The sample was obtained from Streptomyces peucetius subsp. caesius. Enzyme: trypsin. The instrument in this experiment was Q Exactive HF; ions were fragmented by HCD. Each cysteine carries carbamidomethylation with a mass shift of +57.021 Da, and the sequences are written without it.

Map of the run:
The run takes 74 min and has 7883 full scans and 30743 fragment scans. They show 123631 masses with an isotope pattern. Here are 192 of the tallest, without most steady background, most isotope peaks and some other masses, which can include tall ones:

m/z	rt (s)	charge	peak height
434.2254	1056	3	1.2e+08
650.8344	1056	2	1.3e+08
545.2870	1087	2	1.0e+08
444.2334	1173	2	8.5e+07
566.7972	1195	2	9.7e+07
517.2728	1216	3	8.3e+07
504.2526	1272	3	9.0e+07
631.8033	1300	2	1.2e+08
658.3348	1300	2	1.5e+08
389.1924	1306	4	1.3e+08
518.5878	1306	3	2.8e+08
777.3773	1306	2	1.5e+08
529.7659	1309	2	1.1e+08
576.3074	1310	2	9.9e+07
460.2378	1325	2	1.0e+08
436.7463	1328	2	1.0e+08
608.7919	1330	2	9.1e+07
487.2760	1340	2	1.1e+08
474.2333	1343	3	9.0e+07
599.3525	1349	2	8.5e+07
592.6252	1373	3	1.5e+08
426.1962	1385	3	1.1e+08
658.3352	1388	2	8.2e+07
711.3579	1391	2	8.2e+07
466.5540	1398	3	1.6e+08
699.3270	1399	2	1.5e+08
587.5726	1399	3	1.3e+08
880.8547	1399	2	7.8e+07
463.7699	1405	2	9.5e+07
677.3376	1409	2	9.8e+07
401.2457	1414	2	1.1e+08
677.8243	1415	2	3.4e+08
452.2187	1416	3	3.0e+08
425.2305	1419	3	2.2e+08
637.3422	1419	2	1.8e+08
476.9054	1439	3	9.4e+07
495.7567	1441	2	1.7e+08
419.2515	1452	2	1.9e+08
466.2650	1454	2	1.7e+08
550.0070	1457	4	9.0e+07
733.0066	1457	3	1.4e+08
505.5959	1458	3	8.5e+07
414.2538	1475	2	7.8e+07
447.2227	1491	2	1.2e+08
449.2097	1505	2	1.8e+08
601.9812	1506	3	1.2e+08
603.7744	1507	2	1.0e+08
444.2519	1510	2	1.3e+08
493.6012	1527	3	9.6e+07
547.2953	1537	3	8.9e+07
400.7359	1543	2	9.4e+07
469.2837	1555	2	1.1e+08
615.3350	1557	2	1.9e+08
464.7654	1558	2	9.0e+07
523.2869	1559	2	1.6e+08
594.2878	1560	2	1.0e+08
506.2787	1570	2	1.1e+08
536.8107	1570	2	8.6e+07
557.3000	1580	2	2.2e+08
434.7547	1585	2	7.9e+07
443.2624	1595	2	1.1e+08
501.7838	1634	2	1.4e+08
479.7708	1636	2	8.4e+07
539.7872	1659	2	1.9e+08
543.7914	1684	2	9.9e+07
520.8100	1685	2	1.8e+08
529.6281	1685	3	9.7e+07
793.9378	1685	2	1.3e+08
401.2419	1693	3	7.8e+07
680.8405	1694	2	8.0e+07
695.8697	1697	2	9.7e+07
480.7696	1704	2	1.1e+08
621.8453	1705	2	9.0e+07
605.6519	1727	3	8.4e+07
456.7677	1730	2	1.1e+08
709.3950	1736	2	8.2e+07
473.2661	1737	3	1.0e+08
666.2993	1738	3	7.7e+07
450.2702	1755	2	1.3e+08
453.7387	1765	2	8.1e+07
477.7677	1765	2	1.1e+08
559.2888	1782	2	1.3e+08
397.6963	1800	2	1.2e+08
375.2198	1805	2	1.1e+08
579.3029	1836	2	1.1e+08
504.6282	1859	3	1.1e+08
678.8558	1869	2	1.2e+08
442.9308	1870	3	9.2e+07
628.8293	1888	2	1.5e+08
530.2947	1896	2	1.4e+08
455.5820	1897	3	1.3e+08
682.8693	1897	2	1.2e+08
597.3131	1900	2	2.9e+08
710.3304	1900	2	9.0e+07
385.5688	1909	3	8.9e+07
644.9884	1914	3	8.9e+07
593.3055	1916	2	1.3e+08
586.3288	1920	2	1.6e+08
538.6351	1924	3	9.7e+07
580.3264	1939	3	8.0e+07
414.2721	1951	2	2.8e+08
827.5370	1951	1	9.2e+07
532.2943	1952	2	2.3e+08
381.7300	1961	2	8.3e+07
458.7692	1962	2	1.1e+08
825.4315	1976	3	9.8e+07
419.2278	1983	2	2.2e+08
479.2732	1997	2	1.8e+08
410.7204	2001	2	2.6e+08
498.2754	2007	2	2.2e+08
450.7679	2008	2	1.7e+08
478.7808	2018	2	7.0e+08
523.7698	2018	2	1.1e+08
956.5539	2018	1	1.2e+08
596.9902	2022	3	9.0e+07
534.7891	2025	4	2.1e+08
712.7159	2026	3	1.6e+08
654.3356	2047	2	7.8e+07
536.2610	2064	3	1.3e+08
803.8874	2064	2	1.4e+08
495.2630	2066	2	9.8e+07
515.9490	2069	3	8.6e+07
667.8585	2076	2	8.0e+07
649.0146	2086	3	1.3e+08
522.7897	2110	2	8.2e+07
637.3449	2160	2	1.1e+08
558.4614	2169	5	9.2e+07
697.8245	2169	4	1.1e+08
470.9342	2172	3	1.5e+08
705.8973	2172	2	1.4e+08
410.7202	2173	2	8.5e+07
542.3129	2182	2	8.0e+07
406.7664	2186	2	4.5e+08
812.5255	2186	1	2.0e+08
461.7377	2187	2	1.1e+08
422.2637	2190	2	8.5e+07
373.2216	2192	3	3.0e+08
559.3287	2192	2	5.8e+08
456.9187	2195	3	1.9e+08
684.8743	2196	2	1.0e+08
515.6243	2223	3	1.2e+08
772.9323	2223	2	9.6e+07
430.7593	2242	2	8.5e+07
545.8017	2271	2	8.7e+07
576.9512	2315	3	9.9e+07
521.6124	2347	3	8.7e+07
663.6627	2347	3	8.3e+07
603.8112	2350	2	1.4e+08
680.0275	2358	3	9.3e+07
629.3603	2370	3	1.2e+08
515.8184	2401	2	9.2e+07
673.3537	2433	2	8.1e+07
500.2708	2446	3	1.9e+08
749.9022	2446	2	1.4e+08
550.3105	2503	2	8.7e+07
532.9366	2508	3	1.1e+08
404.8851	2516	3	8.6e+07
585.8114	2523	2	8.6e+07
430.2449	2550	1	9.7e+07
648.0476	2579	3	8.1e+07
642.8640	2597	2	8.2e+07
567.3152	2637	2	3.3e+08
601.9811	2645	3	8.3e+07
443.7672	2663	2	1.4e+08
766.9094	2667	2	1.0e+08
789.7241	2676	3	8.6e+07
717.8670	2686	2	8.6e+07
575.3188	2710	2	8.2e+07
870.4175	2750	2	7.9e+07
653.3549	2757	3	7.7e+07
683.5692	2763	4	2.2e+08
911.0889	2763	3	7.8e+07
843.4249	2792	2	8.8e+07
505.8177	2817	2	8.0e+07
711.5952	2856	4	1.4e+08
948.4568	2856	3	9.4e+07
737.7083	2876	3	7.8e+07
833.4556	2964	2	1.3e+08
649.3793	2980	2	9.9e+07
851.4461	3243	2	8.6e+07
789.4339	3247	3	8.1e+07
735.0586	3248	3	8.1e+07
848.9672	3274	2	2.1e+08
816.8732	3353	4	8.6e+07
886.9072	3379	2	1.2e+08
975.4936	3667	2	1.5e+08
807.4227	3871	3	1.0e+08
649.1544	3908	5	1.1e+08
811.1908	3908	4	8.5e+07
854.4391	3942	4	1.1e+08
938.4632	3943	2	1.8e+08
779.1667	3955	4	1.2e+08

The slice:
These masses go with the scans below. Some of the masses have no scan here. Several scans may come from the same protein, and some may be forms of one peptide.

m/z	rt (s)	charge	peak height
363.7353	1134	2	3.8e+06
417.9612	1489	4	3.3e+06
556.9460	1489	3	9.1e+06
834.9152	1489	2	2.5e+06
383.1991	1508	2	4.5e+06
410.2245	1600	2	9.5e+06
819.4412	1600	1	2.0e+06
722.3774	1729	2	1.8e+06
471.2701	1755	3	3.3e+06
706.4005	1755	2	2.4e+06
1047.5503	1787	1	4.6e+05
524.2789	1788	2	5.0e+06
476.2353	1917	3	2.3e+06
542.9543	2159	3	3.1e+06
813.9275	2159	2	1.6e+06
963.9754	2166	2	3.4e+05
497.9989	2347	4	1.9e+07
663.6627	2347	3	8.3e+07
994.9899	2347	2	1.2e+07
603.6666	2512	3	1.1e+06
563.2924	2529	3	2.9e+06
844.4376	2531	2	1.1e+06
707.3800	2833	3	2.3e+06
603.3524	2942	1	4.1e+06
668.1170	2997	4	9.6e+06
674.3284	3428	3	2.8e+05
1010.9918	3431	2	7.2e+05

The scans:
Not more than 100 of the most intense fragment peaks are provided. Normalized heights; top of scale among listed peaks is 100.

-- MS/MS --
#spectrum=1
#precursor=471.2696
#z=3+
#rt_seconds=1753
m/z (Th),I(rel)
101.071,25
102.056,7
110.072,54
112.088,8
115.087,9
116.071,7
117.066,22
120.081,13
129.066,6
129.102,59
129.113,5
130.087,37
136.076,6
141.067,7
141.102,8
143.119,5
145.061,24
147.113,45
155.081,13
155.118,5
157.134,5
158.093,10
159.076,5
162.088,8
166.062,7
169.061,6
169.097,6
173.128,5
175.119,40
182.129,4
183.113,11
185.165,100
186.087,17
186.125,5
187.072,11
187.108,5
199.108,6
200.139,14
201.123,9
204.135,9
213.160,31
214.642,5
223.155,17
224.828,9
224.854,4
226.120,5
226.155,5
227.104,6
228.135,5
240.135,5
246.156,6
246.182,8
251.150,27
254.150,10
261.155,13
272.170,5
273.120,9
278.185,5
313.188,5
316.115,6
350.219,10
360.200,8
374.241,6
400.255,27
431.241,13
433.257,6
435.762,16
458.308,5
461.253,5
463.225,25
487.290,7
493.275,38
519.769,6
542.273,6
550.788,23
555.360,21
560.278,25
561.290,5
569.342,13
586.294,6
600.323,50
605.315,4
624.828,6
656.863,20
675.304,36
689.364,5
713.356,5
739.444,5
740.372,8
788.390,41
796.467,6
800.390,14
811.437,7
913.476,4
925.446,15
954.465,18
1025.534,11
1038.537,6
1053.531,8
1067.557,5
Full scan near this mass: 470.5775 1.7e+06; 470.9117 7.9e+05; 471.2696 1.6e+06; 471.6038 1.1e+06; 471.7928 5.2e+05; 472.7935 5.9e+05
Sequence: VLVDDRAGVSPGVK
ID confidence: 0.99
Other possibilities: n/a
Source protein: Proline--tRNA ligase (proS, A0ABY6IFW4)
Peak labels: 185.17 (a2), 129.10 (y1-H2O), 600.32 (y12 2+), 147.11 (y1), 493.28 (y10 2+), 130.09 (y1-NH3), 213.16 (b2), 400.26 (y4), 550.79 (y11 2+), 656.86 (y13 2+), 435.76 (y9 2+), 254.15 (internal-PGV), 246.18 (y2), 112.09 (imm. R-NH3), 487.29 (y5), 624.83 (b13-NH3 2+), 228.14 (internal-AGV), 129.11 (imm. R), 313.19 (y7-H2O 2+)

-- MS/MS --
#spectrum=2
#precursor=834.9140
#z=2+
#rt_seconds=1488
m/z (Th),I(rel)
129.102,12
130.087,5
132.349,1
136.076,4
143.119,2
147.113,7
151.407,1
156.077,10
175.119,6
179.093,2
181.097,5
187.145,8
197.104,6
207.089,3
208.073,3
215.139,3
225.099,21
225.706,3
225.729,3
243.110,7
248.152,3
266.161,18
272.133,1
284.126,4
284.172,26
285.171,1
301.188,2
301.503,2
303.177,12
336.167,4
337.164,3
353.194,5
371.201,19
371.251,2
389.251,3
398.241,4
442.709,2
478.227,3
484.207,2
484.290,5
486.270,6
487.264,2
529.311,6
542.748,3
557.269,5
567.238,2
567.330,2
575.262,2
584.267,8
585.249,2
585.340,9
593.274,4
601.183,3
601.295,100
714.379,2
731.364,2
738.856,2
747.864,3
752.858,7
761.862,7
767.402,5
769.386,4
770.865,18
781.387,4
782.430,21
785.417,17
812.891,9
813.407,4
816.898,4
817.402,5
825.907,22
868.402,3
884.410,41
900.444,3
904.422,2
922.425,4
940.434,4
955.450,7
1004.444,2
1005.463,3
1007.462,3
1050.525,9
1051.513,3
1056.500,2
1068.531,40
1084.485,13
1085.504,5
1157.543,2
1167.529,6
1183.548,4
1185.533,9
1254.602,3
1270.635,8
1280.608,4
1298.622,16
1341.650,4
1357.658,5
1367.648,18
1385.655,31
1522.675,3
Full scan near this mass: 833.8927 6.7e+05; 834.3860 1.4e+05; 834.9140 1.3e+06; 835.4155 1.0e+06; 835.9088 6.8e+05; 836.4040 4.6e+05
Sequence: TLRDDPADAETLSHK
ID confidence: 0.99
Other possibilities: n/a
Source protein: Proline--tRNA ligase (proS, A0ABY6IFW4)
Peak labels: 601.30 (b5), 884.41 (b8), 1068.53 (y10), 1385.66 (b13), 284.17 (y2), 825.91 (prec-H2O 2+), 225.10 (internal-SH), 371.20 (y3), 1367.65 (b13-H2O), 266.16 (y2-H2O), 785.42 (y7), 1298.62 (b12), 1084.49 (b10), 129.10 (y1-H2O), 1185.53 (b11), 585.34 (y5), 1050.53 (y10-H2O), 584.27 (b5-NH3), 1270.64 (a12), 187.15 (a2), 761.86 (b14 2+), 752.86 (b14-H2O 2+), 147.11 (y1), 955.45 (b9), 486.27 (b4), 197.10 (internal-SH-CO), 1167.53 (b11-H2O), 1357.66 (a13), 484.29 (y4), 353.19 (y3-H2O), 767.40 (y7-H2O), 130.09 (y1-NH3), 593.27 (b11 2+), 1280.61 (b12-H2O), 1183.55 (y11), 284.13 (internal-DPA), 769.39 (b7), 1051.51 (y10-NH3), 215.14 (b2), 542.75 (b10 2+), 207.09 (internal-SH-H2O), 900.44 (y8), 478.23 (b9 2+), 484.21 (internal-PADAE), 1157.54 (a11), 442.71 (b8 2+), 567.33 (y5-H2O), 1056.50 (a10), 714.38 (y6), 585.25 (internal-PADAET), 272.13 (internal-RD)

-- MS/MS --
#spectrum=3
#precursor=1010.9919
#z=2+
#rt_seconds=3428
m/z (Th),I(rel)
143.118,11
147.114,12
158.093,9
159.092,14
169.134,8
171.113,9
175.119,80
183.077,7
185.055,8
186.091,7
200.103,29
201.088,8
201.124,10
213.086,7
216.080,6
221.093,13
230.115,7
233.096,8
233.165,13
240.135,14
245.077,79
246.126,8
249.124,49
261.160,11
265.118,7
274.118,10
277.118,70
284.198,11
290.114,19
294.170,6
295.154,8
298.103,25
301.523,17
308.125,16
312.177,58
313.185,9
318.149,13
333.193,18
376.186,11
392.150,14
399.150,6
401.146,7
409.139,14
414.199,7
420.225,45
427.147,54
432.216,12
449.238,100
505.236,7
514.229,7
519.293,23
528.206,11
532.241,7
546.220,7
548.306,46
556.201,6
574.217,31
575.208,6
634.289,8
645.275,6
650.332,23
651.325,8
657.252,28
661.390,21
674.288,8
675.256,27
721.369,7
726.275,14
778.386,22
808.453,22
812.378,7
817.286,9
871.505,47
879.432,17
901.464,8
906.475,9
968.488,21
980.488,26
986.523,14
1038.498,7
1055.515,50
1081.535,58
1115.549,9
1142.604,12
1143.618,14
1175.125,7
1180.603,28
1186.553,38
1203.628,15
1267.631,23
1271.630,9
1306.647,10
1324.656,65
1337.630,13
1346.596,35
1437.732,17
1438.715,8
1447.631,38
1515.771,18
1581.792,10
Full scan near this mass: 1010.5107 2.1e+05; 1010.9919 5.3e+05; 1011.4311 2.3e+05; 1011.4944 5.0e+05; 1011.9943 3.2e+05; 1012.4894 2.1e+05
Sequence: FEYGSLGSVTTTGAMVSWK
ID confidence: 0.99
Other possibilities: n/a
Peak labels: 277.12 (b2), 1324.66 (y13), 1081.54 (y10), 249.12 (a2), 420.23 (y3), 1180.60 (y11), 980.49 (y9), 519.29 (y4), 650.33 (y5), 1267.63 (y12), 778.39 (y7), 290.11 (internal-YGS-H2O), 333.19 (y2), 1437.73 (y14), 879.43 (y8), 308.13 (internal-YGS), 159.09 (imm. W), 318.15 (internal-MVS), 147.11 (y1), 1306.65 (y13-H2O), 1581.79 (y16), 230.12 (internal-TGA), 721.37 (y6)

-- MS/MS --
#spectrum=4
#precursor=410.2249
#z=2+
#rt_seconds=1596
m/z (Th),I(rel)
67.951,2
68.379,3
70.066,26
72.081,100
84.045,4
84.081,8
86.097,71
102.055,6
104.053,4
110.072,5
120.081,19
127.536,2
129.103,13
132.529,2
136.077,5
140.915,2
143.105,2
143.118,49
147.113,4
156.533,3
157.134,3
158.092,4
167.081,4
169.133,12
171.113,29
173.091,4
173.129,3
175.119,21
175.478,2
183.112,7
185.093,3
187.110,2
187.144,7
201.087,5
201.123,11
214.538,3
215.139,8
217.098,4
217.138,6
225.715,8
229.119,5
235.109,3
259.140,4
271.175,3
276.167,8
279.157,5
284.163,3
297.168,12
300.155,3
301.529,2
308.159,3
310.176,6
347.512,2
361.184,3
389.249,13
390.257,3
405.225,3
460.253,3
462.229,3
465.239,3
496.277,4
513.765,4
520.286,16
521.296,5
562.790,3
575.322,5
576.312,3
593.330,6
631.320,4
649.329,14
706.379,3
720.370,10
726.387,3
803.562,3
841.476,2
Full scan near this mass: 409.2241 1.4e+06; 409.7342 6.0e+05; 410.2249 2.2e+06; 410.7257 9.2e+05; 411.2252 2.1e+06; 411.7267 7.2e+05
Sequence: VAEMLTR
ID confidence: 0.99
Other possibilities: n/a
Peak labels: 72.08 (imm. V), 86.10 (imm. L/I), 143.12 (a2), 171.11 (b2), 175.12 (y1), 520.29 (y4), 649.33 (y5), 389.25 (y3), 720.37 (y6), 276.17 (y2), 215.14 (internal-LT), 187.14 (internal-LT-CO), 102.06 (imm. E), 201.09 (internal-AE), 259.14 (y2-NH3), 84.05 (imm. E-H2O), 158.09 (y1-NH3), 631.32 (y5-H2O), 104.05 (imm. M), 173.09 (internal-AE-CO), 300.16 (b3)

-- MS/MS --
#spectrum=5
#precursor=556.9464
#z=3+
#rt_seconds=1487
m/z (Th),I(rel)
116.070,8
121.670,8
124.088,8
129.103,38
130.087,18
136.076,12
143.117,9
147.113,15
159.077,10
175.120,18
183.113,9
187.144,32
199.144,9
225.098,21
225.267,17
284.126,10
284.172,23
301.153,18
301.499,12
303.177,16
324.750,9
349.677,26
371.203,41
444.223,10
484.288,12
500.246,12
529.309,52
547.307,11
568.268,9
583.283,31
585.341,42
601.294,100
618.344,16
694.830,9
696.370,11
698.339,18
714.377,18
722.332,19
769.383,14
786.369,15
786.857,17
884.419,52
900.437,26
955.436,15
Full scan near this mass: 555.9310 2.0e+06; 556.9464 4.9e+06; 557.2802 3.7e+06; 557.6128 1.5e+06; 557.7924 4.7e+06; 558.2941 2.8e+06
Same neutral mass as scan 2, at another charge and at about the same time. Recurring here: that scan's b9, y1, y2, y3, y4, y5, y6 and y8.
Sequence: TLRDDPADAETLSHK
ID confidence: 0.99
Other possibilities: n/a
Source protein: Proline--tRNA ligase (proS, A0ABY6IFW4)
Peak labels: 601.29 (b5), 884.42 (b8), 585.34 (y5), 371.20 (y3), 129.10 (y1-H2O), 187.14 (a2), 583.28 (b5-H2O), 900.44 (y8), 349.68 (b6 2+), 284.17 (y2), 225.10 (internal-SH), 714.38 (y6), 130.09 (y1-NH3), 698.34 (b6), 301.15 (b5 2+), 147.11 (y1), 955.44 (b9), 769.38 (b7), 500.25 (internal-LRDD), 484.29 (y4), 696.37 (y6-H2O), 284.13 (internal-DPA)

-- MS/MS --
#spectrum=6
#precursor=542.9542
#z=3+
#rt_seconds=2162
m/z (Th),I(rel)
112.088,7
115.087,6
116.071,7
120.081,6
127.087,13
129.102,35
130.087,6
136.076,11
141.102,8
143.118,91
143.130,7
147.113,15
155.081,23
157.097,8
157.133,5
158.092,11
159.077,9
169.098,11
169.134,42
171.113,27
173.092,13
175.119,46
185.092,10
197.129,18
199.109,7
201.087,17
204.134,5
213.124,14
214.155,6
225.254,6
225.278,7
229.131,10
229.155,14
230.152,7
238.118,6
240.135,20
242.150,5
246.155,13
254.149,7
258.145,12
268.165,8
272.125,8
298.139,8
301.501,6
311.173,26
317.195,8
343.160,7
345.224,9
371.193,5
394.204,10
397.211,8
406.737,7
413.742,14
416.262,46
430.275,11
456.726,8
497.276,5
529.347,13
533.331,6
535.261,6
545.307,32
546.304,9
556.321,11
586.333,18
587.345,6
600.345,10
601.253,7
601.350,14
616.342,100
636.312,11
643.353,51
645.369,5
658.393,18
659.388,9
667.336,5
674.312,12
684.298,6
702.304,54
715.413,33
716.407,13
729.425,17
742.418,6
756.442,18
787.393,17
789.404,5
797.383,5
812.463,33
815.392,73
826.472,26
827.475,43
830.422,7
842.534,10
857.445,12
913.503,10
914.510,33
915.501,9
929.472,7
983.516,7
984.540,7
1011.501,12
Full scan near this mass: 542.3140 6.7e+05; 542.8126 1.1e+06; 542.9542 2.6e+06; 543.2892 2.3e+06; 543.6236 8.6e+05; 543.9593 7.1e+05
Sequence: TGEREELPVAEAVAR
ID confidence: 0.99
Other possibilities: n/a
Source protein: Proline--tRNA ligase (proS, A0ABY6IFW4)
Peak labels: 616.34 (y6), 815.39 (b7), 702.30 (b6), 175.12 (y1), 416.26 (y4), 715.41 (y7), 812.46 (y8), 545.31 (y5), 787.39 (a7), 246.16 (y2), 1011.50 (b9), 674.31 (a6), 158.09 (y1-NH3), 229.13 (y2-NH3), 159.08 (b2), 345.22 (y3), 272.13 (internal-AEA), 397.21 (internal-PVAE), 268.17 (internal-PVA), 456.73 (b8 2+), 112.09 (imm. R-NH3), 406.74 (y8 2+), 983.52 (a9), 684.30 (b6-H2O), 242.15 (internal-AVA), 797.38 (b7-H2O), 371.19 (internal-VAEA)
Probable second peptide in the scan: VASPAEVIAAR (2+, m/z 542.31): 171.11 (b2), 258.15 (b3), 317.20 (y3), 430.28 (y4), 529.35 (y5), 658.39 (y6), 729.43 (y7)

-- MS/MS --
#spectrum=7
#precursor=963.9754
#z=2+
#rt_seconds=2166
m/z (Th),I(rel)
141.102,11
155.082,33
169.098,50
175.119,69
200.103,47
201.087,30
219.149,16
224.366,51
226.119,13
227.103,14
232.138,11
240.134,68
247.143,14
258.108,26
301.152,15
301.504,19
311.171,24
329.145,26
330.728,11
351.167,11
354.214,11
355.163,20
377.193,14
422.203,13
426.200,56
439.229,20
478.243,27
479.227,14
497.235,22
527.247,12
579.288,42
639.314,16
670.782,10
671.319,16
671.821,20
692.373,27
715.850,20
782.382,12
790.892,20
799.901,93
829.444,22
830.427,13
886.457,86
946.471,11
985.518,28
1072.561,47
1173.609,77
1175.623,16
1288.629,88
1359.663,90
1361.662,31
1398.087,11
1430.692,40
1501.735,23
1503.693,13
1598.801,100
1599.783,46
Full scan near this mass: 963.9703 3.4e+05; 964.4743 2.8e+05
Sequence: AGAEPAAADTSVGHLTTMAR
ID confidence: 0.99
Other possibilities: n/a
Peak labels: 1598.80 (y16), 799.90 (y16 2+), 1359.66 (y13), 1288.63 (y12), 886.46 (y8), 1173.61 (y11), 175.12 (y1), 240.13 (internal-PAA), 426.20 (b5), 169.10 (internal-PA), 1072.56 (y10), 200.10 (b3), 579.29 (y5), 1430.69 (y14), 201.09 (internal-AE), 985.52 (y9), 692.37 (y6), 478.24 (y4), 329.15 (b4), 258.11 (internal-GAE), 311.17 (internal-PAAA), 1501.74 (y15), 497.24 (b6), 829.44 (y7), 355.16 (internal-GAEP), 790.89 (y16-H2O 2+), 671.82 (y13-NH3 2+), 715.85 (y14 2+), 639.31 (b8), 301.15 (a4), 479.23 (b6-H2O), 377.19 (y3), 227.10 (internal-EP), 527.25 (internal-PAAADT), 141.10 (internal-PA-CO)

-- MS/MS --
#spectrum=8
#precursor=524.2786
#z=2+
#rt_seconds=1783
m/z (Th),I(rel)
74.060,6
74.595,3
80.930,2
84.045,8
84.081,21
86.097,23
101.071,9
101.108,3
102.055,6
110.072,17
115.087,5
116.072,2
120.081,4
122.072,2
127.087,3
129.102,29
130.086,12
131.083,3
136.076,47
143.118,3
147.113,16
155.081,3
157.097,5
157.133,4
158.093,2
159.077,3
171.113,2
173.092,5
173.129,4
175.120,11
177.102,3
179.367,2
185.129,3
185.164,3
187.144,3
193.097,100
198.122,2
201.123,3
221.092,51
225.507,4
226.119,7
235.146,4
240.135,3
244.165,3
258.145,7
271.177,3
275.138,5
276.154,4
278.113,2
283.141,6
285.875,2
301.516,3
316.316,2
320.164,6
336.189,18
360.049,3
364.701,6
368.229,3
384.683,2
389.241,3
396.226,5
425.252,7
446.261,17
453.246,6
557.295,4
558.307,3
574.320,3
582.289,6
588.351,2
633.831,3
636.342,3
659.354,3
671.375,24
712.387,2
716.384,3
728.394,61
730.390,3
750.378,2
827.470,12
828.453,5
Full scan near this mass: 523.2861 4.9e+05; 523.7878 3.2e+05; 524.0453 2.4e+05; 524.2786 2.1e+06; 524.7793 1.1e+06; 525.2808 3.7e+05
Sequence: GYVGPQGLEK
ID confidence: 0.99
Other possibilities: n/a
Source protein: Proline--tRNA ligase (proS, A0ABY6IFW4)
Peak labels: 193.10 (a2), 728.39 (y7), 221.09 (b2), 136.08 (imm. Y), 129.10 (y1-H2O), 671.38 (y6), 86.10 (imm. L/I), 84.08 (imm. K-NH3), 336.19 (y6 2+), 446.26 (y4), 147.11 (y1), 130.09 (y1-NH3), 827.47 (y8), 101.07 (imm. Q), 84.05 (imm. E-H2O), 258.15 (y2-H2O), 226.12 (internal-PQ), 283.14 (internal-GPQ), 364.70 (y7 2+), 102.06 (imm. E), 320.16 (b3), 157.10 (internal-VG), 396.23 (internal-PQGL), 557.30 (y5-NH3), 276.15 (y2), 155.08 (internal-GP), 574.32 (y5), 101.11 (imm. K), 143.12 (internal-GL-CO), 389.24 (y3), 127.09 (internal-GP-CO), 198.12 (internal-PQ-CO), 171.11 (internal-GL)

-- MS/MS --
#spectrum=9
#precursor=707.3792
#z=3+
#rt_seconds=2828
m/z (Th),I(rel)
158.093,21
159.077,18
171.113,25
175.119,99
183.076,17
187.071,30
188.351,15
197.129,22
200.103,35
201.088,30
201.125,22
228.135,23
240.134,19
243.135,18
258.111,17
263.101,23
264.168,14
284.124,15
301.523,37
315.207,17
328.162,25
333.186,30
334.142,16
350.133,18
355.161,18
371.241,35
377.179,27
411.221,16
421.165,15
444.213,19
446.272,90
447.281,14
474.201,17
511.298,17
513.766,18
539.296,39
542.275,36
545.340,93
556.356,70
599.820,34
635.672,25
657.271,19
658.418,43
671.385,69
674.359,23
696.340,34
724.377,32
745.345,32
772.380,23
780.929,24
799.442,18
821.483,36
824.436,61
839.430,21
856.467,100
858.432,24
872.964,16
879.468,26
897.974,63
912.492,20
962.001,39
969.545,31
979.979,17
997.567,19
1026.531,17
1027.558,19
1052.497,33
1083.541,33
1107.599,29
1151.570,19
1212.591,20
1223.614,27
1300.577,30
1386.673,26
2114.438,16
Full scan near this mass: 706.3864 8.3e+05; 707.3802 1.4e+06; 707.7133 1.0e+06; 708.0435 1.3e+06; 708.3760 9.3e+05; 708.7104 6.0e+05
Sequence: KYADAFQLDVLGQN(+0.98)GKPVR
ID confidence: 0.99
Other possibilities: n/a
Source protein: Proline--tRNA ligase (proS, A0ABY6IFW4)
Peak labels: 856.47 (y8), 175.12 (y1), 556.36 (y5), 671.39 (y6), 371.24 (y3), 696.34 (b6), 1052.50 (b9), 969.55 (y9), 879.47 (y16 2+), 158.09 (y1-NH3), 839.43 (y8-NH3), 1151.57 (b10), 350.13 (internal-YAD), 799.44 (y7), 334.14 (internal-DAF), 264.17 (a2)

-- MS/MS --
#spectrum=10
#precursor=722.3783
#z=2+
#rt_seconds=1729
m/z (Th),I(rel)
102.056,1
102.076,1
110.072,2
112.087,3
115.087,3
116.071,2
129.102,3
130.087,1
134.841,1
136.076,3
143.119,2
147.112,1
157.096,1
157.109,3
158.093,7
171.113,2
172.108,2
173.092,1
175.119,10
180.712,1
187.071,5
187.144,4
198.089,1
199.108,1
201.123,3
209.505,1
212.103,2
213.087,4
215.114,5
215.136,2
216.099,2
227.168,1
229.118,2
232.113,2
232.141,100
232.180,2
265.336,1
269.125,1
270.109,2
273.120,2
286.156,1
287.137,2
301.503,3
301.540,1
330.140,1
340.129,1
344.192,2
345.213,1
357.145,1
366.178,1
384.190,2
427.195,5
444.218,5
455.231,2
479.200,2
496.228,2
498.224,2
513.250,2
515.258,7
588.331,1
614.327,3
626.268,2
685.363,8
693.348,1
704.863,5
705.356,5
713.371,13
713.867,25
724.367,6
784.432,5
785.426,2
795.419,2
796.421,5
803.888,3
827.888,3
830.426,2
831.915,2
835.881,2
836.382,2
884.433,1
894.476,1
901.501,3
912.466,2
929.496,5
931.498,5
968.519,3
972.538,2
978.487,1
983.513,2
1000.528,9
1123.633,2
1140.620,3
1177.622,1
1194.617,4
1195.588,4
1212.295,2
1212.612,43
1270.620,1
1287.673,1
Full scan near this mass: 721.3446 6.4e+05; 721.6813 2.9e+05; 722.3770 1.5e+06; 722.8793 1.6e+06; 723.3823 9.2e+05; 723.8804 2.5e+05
Sequence: QGGNRFVAVAPDGR
ID confidence: 0.99
Other possibilities: n/a
Peak labels: 232.14 (y2), 1212.61 (b12), 713.87 (prec-NH3 2+), 713.37 (prec-H2O 2+), 175.12 (y1), 1000.53 (b10), 685.36 (y7), 515.26 (y5), 158.09 (a2), 215.11 (a3), 444.22 (y4), 931.50 (y9), 427.20 (y4-NH3), 784.43 (y8), 929.50 (b9), 213.09 (internal-PD), 1195.59 (b12-NH3), 112.09 (imm. R-NH3), 614.33 (y6), 901.50 (a9), 157.11 (y1-H2O), 830.43 (b8), 972.54 (a10), 513.25 (b5), 912.47 (b9-NH3), 143.12 (internal-VA-CO), 496.23 (b5-NH3), 983.51 (b10-NH3), 270.11 (internal-PDG), 171.11 (internal-VA), 330.14 (y3-NH3), 340.13 (b4-NH3)

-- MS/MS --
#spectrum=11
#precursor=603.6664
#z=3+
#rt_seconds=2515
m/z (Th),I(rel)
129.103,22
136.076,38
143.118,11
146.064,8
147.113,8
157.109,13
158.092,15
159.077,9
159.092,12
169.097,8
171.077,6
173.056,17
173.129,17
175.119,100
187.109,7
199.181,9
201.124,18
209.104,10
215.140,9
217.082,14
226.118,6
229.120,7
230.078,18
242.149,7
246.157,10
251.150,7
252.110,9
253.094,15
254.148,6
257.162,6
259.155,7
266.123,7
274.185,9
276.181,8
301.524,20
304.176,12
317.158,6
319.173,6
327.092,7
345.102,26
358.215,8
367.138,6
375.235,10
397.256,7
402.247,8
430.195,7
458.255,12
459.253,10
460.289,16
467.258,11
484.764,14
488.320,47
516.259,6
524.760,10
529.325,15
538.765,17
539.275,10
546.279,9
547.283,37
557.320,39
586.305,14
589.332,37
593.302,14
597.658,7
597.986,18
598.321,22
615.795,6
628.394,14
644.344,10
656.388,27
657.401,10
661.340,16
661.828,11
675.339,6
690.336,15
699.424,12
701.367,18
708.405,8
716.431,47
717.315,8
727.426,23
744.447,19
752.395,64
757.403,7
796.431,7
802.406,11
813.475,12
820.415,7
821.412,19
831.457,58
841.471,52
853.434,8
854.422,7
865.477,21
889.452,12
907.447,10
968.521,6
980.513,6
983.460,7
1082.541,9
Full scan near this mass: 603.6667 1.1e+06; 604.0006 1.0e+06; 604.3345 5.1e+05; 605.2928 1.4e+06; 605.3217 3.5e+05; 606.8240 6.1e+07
Sequence: RFPGVVANHDIDITVR
ID confidence: 0.99
Other possibilities: n/a
Peak labels: 175.12 (y1), 831.46 (y7), 841.47 (b8), 716.43 (y6), 488.32 (y4), 557.32 (b5), 547.28 (b10 2+), 656.39 (b6), 727.43 (b7), 598.32 (prec-NH3 3+ 13C), 597.99 (prec-NH3 3+), 538.77 (b10-NH3 2+), 661.34 (b12 2+), 529.33 (a5), 158.09 (y1-NH3), 484.76 (y8 2+), 628.39 (a6), 157.11 (y1-H2O), 304.18 (b2), 458.26 (b4), 813.48 (a8), 375.24 (y3), 274.19 (y2), 358.22 (y3-NH3), 276.18 (a2), 597.66 (prec-H2O 3+), 968.52 (y8), 367.14 (internal-NHD), 254.15 (internal-PGV), 257.16 (y2-NH3)

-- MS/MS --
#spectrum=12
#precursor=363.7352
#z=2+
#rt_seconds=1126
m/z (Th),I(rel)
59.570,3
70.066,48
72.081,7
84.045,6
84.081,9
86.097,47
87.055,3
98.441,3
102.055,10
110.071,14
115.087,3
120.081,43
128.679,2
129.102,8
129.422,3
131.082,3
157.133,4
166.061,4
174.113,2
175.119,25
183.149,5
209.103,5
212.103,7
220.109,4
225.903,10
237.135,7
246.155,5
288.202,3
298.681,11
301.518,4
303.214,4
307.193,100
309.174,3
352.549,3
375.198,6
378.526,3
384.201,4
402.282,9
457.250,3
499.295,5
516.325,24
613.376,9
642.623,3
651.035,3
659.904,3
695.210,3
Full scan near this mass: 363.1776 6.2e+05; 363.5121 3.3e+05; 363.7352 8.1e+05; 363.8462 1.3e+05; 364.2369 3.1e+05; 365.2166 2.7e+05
Sequence: IPAAKAR
ID confidence: 0.45
Other possibilities: n/a
Peak labels: 307.19 (y6 2+), 70.07 (imm. P), 86.10 (imm. L/I), 175.12 (y1), 516.33 (y5), 298.68 (y6-NH3 2+), 613.38 (y6), 84.08 (imm. K-NH3), 499.30 (y5-NH3), 183.15 (a2), 246.16 (y2)

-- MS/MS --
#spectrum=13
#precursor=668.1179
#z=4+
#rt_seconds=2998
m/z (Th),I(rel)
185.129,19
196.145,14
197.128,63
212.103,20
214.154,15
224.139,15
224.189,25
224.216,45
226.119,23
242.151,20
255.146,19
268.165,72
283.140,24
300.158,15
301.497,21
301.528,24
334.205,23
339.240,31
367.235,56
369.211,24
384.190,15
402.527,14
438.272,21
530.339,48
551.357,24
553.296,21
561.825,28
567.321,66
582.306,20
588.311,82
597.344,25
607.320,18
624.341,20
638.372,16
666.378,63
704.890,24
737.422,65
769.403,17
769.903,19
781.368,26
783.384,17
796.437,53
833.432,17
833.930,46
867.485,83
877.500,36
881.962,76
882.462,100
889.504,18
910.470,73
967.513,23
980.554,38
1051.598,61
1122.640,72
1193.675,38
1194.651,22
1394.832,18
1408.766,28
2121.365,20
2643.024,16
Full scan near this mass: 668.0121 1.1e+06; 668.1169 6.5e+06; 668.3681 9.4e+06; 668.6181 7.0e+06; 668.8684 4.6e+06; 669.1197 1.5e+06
Sequence: unidentified

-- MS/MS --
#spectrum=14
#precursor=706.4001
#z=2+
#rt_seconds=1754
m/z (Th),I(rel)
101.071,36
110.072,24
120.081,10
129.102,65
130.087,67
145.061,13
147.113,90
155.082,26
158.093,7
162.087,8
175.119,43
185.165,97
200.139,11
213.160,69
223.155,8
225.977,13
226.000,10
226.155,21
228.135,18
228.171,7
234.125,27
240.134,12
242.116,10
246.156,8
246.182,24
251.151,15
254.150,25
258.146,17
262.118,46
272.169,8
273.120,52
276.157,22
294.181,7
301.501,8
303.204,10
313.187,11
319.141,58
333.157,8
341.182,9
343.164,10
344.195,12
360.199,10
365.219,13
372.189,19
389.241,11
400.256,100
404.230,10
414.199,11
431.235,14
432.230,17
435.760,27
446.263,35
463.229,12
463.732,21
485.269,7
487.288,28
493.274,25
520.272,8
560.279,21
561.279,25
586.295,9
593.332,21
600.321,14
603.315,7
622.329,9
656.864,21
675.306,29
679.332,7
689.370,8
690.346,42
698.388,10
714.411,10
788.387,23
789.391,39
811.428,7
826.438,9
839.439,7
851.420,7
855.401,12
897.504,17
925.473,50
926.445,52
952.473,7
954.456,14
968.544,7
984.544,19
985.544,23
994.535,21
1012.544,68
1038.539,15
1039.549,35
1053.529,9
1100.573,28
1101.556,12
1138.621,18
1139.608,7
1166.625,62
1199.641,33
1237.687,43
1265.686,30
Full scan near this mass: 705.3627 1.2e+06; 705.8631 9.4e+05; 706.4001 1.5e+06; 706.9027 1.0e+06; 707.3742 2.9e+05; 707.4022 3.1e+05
Same neutral mass as scan 1, in a different charge state and at about the same time. Shared peaks include scan 1's y1, y2, y4, y5, y9 2+, y10 2+, y12 2+ and y13 2+.
Sequence: VLVDDRAGVSPGVK
ID confidence: 0.99
Other possibilities: n/a
Source protein: Proline--tRNA ligase (proS, A0ABY6IFW4)
Peak labels: 400.26 (y4), 185.17 (a2), 147.11 (y1), 213.16 (b2), 1012.54 (b10), 130.09 (y1-NH3), 129.10 (y1-H2O), 1166.63 (b12), 1237.69 (a13), 1199.64 (y12), 1265.69 (b13), 1100.57 (y11), 487.29 (y5), 435.76 (y9 2+), 254.15 (internal-PGV), 493.27 (y10 2+), 246.18 (y2), 985.54 (y10), 656.86 (y13 2+), 994.54 (b10-H2O), 984.54 (a10), 228.14 (internal-AGV), 1138.62 (a12), 600.32 (y12 2+), 313.19 (y7-H2O 2+), 303.20 (y3), 714.41 (y8), 698.39 (b6), 242.12 (internal-SPG), 341.18 (internal-GVSP), 826.44 (b8), 228.17 (y2-H2O)
Probable second peptide in the scan: SGQVLHLDEANAR (2+, m/z 705.36): 145.06 (b2), 175.12 (y1), 246.16 (y2), 273.12 (b3), 360.20 (y3), 372.19 (b4), 431.24 (y4), 485.27 (b5), 560.28 (y5), 622.33 (b6), 675.31 (y6), 788.39 (y7), 1038.54 (y9)

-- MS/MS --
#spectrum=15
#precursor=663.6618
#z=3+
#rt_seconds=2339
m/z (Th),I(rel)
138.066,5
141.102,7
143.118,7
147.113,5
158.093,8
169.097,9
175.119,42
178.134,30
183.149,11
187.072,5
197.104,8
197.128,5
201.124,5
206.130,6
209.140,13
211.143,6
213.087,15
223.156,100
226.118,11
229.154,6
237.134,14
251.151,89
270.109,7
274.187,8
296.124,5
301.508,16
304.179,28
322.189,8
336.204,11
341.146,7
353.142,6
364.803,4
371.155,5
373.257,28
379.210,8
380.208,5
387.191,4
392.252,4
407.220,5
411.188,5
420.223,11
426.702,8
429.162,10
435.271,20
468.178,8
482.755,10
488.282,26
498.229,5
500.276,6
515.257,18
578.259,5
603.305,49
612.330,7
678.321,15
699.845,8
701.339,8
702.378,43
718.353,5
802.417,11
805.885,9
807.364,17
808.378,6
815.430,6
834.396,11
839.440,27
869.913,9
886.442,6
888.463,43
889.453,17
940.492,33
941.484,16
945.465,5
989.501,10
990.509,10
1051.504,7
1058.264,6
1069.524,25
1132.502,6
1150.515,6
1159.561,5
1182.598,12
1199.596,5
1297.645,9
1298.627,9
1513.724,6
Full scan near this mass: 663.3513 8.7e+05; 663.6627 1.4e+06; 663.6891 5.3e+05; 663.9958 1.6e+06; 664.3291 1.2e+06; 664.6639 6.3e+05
Sequence: HLAGPDTDLETHVDDVVR
ID confidence: 0.99
Other possibilities: n/a
Peak labels: 223.16 (a2), 251.15 (b2), 603.31 (y5), 702.38 (y6), 175.12 (y1), 940.49 (y8), 373.26 (y3), 304.18 (b3-H2O), 839.44 (y7), 488.28 (y4), 1069.52 (y9), 807.36 (b8), 213.09 (internal-PD), 237.13 (internal-HV), 209.14 (internal-HV-CO), 1182.60 (y10), 834.40 (y15 2+), 226.12 (internal-AGP), 420.22 (y7 2+), 429.16 (internal-PDTD), 1297.65 (y11), 869.91 (y16 2+), 805.89 (y14 2+), 379.21 (b4), 699.85 (y12 2+), 158.09 (y1-NH3), 274.19 (y2), 322.19 (b3), 341.15 (internal-AGPD), 1051.50 (y9-H2O), 270.11 (internal-GPD), 1513.72 (y13), 371.16 (internal-GPDT)

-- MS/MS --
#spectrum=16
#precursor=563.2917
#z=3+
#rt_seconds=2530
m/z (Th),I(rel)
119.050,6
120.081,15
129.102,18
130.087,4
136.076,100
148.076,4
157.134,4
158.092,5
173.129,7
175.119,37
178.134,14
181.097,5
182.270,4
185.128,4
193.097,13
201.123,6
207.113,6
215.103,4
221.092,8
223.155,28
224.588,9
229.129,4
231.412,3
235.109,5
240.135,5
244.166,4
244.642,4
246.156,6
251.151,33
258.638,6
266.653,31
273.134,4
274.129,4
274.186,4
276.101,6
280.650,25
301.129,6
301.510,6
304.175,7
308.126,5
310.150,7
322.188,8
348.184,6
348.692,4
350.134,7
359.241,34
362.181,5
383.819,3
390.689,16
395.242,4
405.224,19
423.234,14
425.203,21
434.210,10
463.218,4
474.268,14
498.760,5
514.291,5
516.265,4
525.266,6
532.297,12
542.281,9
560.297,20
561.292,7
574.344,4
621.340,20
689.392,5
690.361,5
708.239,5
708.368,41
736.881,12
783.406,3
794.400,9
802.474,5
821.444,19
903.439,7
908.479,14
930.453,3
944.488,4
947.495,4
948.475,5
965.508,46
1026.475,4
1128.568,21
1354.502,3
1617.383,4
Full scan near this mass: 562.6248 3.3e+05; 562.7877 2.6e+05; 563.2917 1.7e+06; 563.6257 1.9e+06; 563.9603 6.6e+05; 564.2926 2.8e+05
Sequence: HLATHYGSLSFDIAR
ID confidence: 0.99
Other possibilities: n/a
Peak labels: 136.08 (imm. Y), 965.51 (y9), 708.37 (y6), 175.12 (y1), 359.24 (y3), 251.15 (b2), 223.16 (a2), 280.65 (b5 2+), 1128.57 (y10), 425.20 (b8-H2O 2+), 560.30 (b5), 621.34 (y5), 405.22 (b4-H2O), 821.44 (y7), 390.69 (b7 2+), 120.08 (imm. F), 474.27 (y4), 908.48 (y8), 423.23 (b4), 193.10 (internal-YG-CO), 532.30 (a5), 434.21 (b8 2+), 542.28 (b5-H2O), 322.19 (b3), 221.09 (internal-YG), 310.15 (internal-ATH), 173.13 (internal-SL-CO), 350.13 (internal-SFD), 304.18 (b3-H2O), 301.13 (internal-HY), 246.16 (y2), 201.12 (internal-SL), 525.27 (b10-H2O 2+), 207.11 (internal-SF-CO), 948.48 (y9-NH3), 362.18 (b6 2+), 690.36 (y6-H2O), 308.13 (internal-YGS), 158.09 (y1-NH3), 235.11 (internal-SF), 157.13 (internal-LA-CO), 273.13 (internal-HY-CO), 229.13 (y2-NH3), 947.50 (y9-H2O), 463.22 (internal-LSFD), 185.13 (internal-LA), 395.24 (a4)

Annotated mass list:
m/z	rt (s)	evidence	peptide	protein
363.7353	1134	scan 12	IPAAKAR (only a guess)	-
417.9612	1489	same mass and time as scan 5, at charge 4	TLRDDPADAETLSHK	proS
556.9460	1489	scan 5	TLRDDPADAETLSHK	proS
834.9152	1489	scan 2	TLRDDPADAETLSHK	proS
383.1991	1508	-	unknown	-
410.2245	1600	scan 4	VAEMLTR	-
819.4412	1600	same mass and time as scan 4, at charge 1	VAEMLTR	-
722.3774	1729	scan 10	QGGNRFVAVAPDGR	-
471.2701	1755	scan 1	VLVDDRAGVSPGVK	proS
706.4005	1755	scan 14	VLVDDRAGVSPGVK	proS
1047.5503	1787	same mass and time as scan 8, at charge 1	GYVGPQGLEK	proS
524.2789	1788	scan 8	GYVGPQGLEK	proS
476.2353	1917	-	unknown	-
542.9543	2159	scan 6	TGEREELPVAEAVAR	proS
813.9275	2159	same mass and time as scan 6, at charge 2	TGEREELPVAEAVAR	proS
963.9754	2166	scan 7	AGAEPAAADTSVGHLTTMAR	-
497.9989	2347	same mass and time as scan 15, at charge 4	HLAGPDTDLETHVDDVVR	-
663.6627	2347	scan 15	HLAGPDTDLETHVDDVVR	-
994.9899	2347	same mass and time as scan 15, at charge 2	HLAGPDTDLETHVDDVVR	-
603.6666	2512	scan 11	RFPGVVANHDIDITVR	-
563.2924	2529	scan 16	HLATHYGSLSFDIAR	-
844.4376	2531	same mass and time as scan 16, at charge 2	HLATHYGSLSFDIAR	-
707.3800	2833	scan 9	KYADAFQLDVLGQN(+0.98)GKPVR	proS
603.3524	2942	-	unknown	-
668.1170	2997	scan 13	unknown	-
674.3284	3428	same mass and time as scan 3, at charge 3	FEYGSLGSVTTTGAMVSWK	-
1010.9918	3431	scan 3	FEYGSLGSVTTTGAMVSWK	-

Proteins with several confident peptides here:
- Scans 1, 2, 5, 6, 8, 9 and 14: 5 peptides of Proline--tRNA ligase (proS, A0ABY6IFW4). These scans cover residues 14-28, 334-343, 419-437, 503-516 and 547-561 of its 564 residues.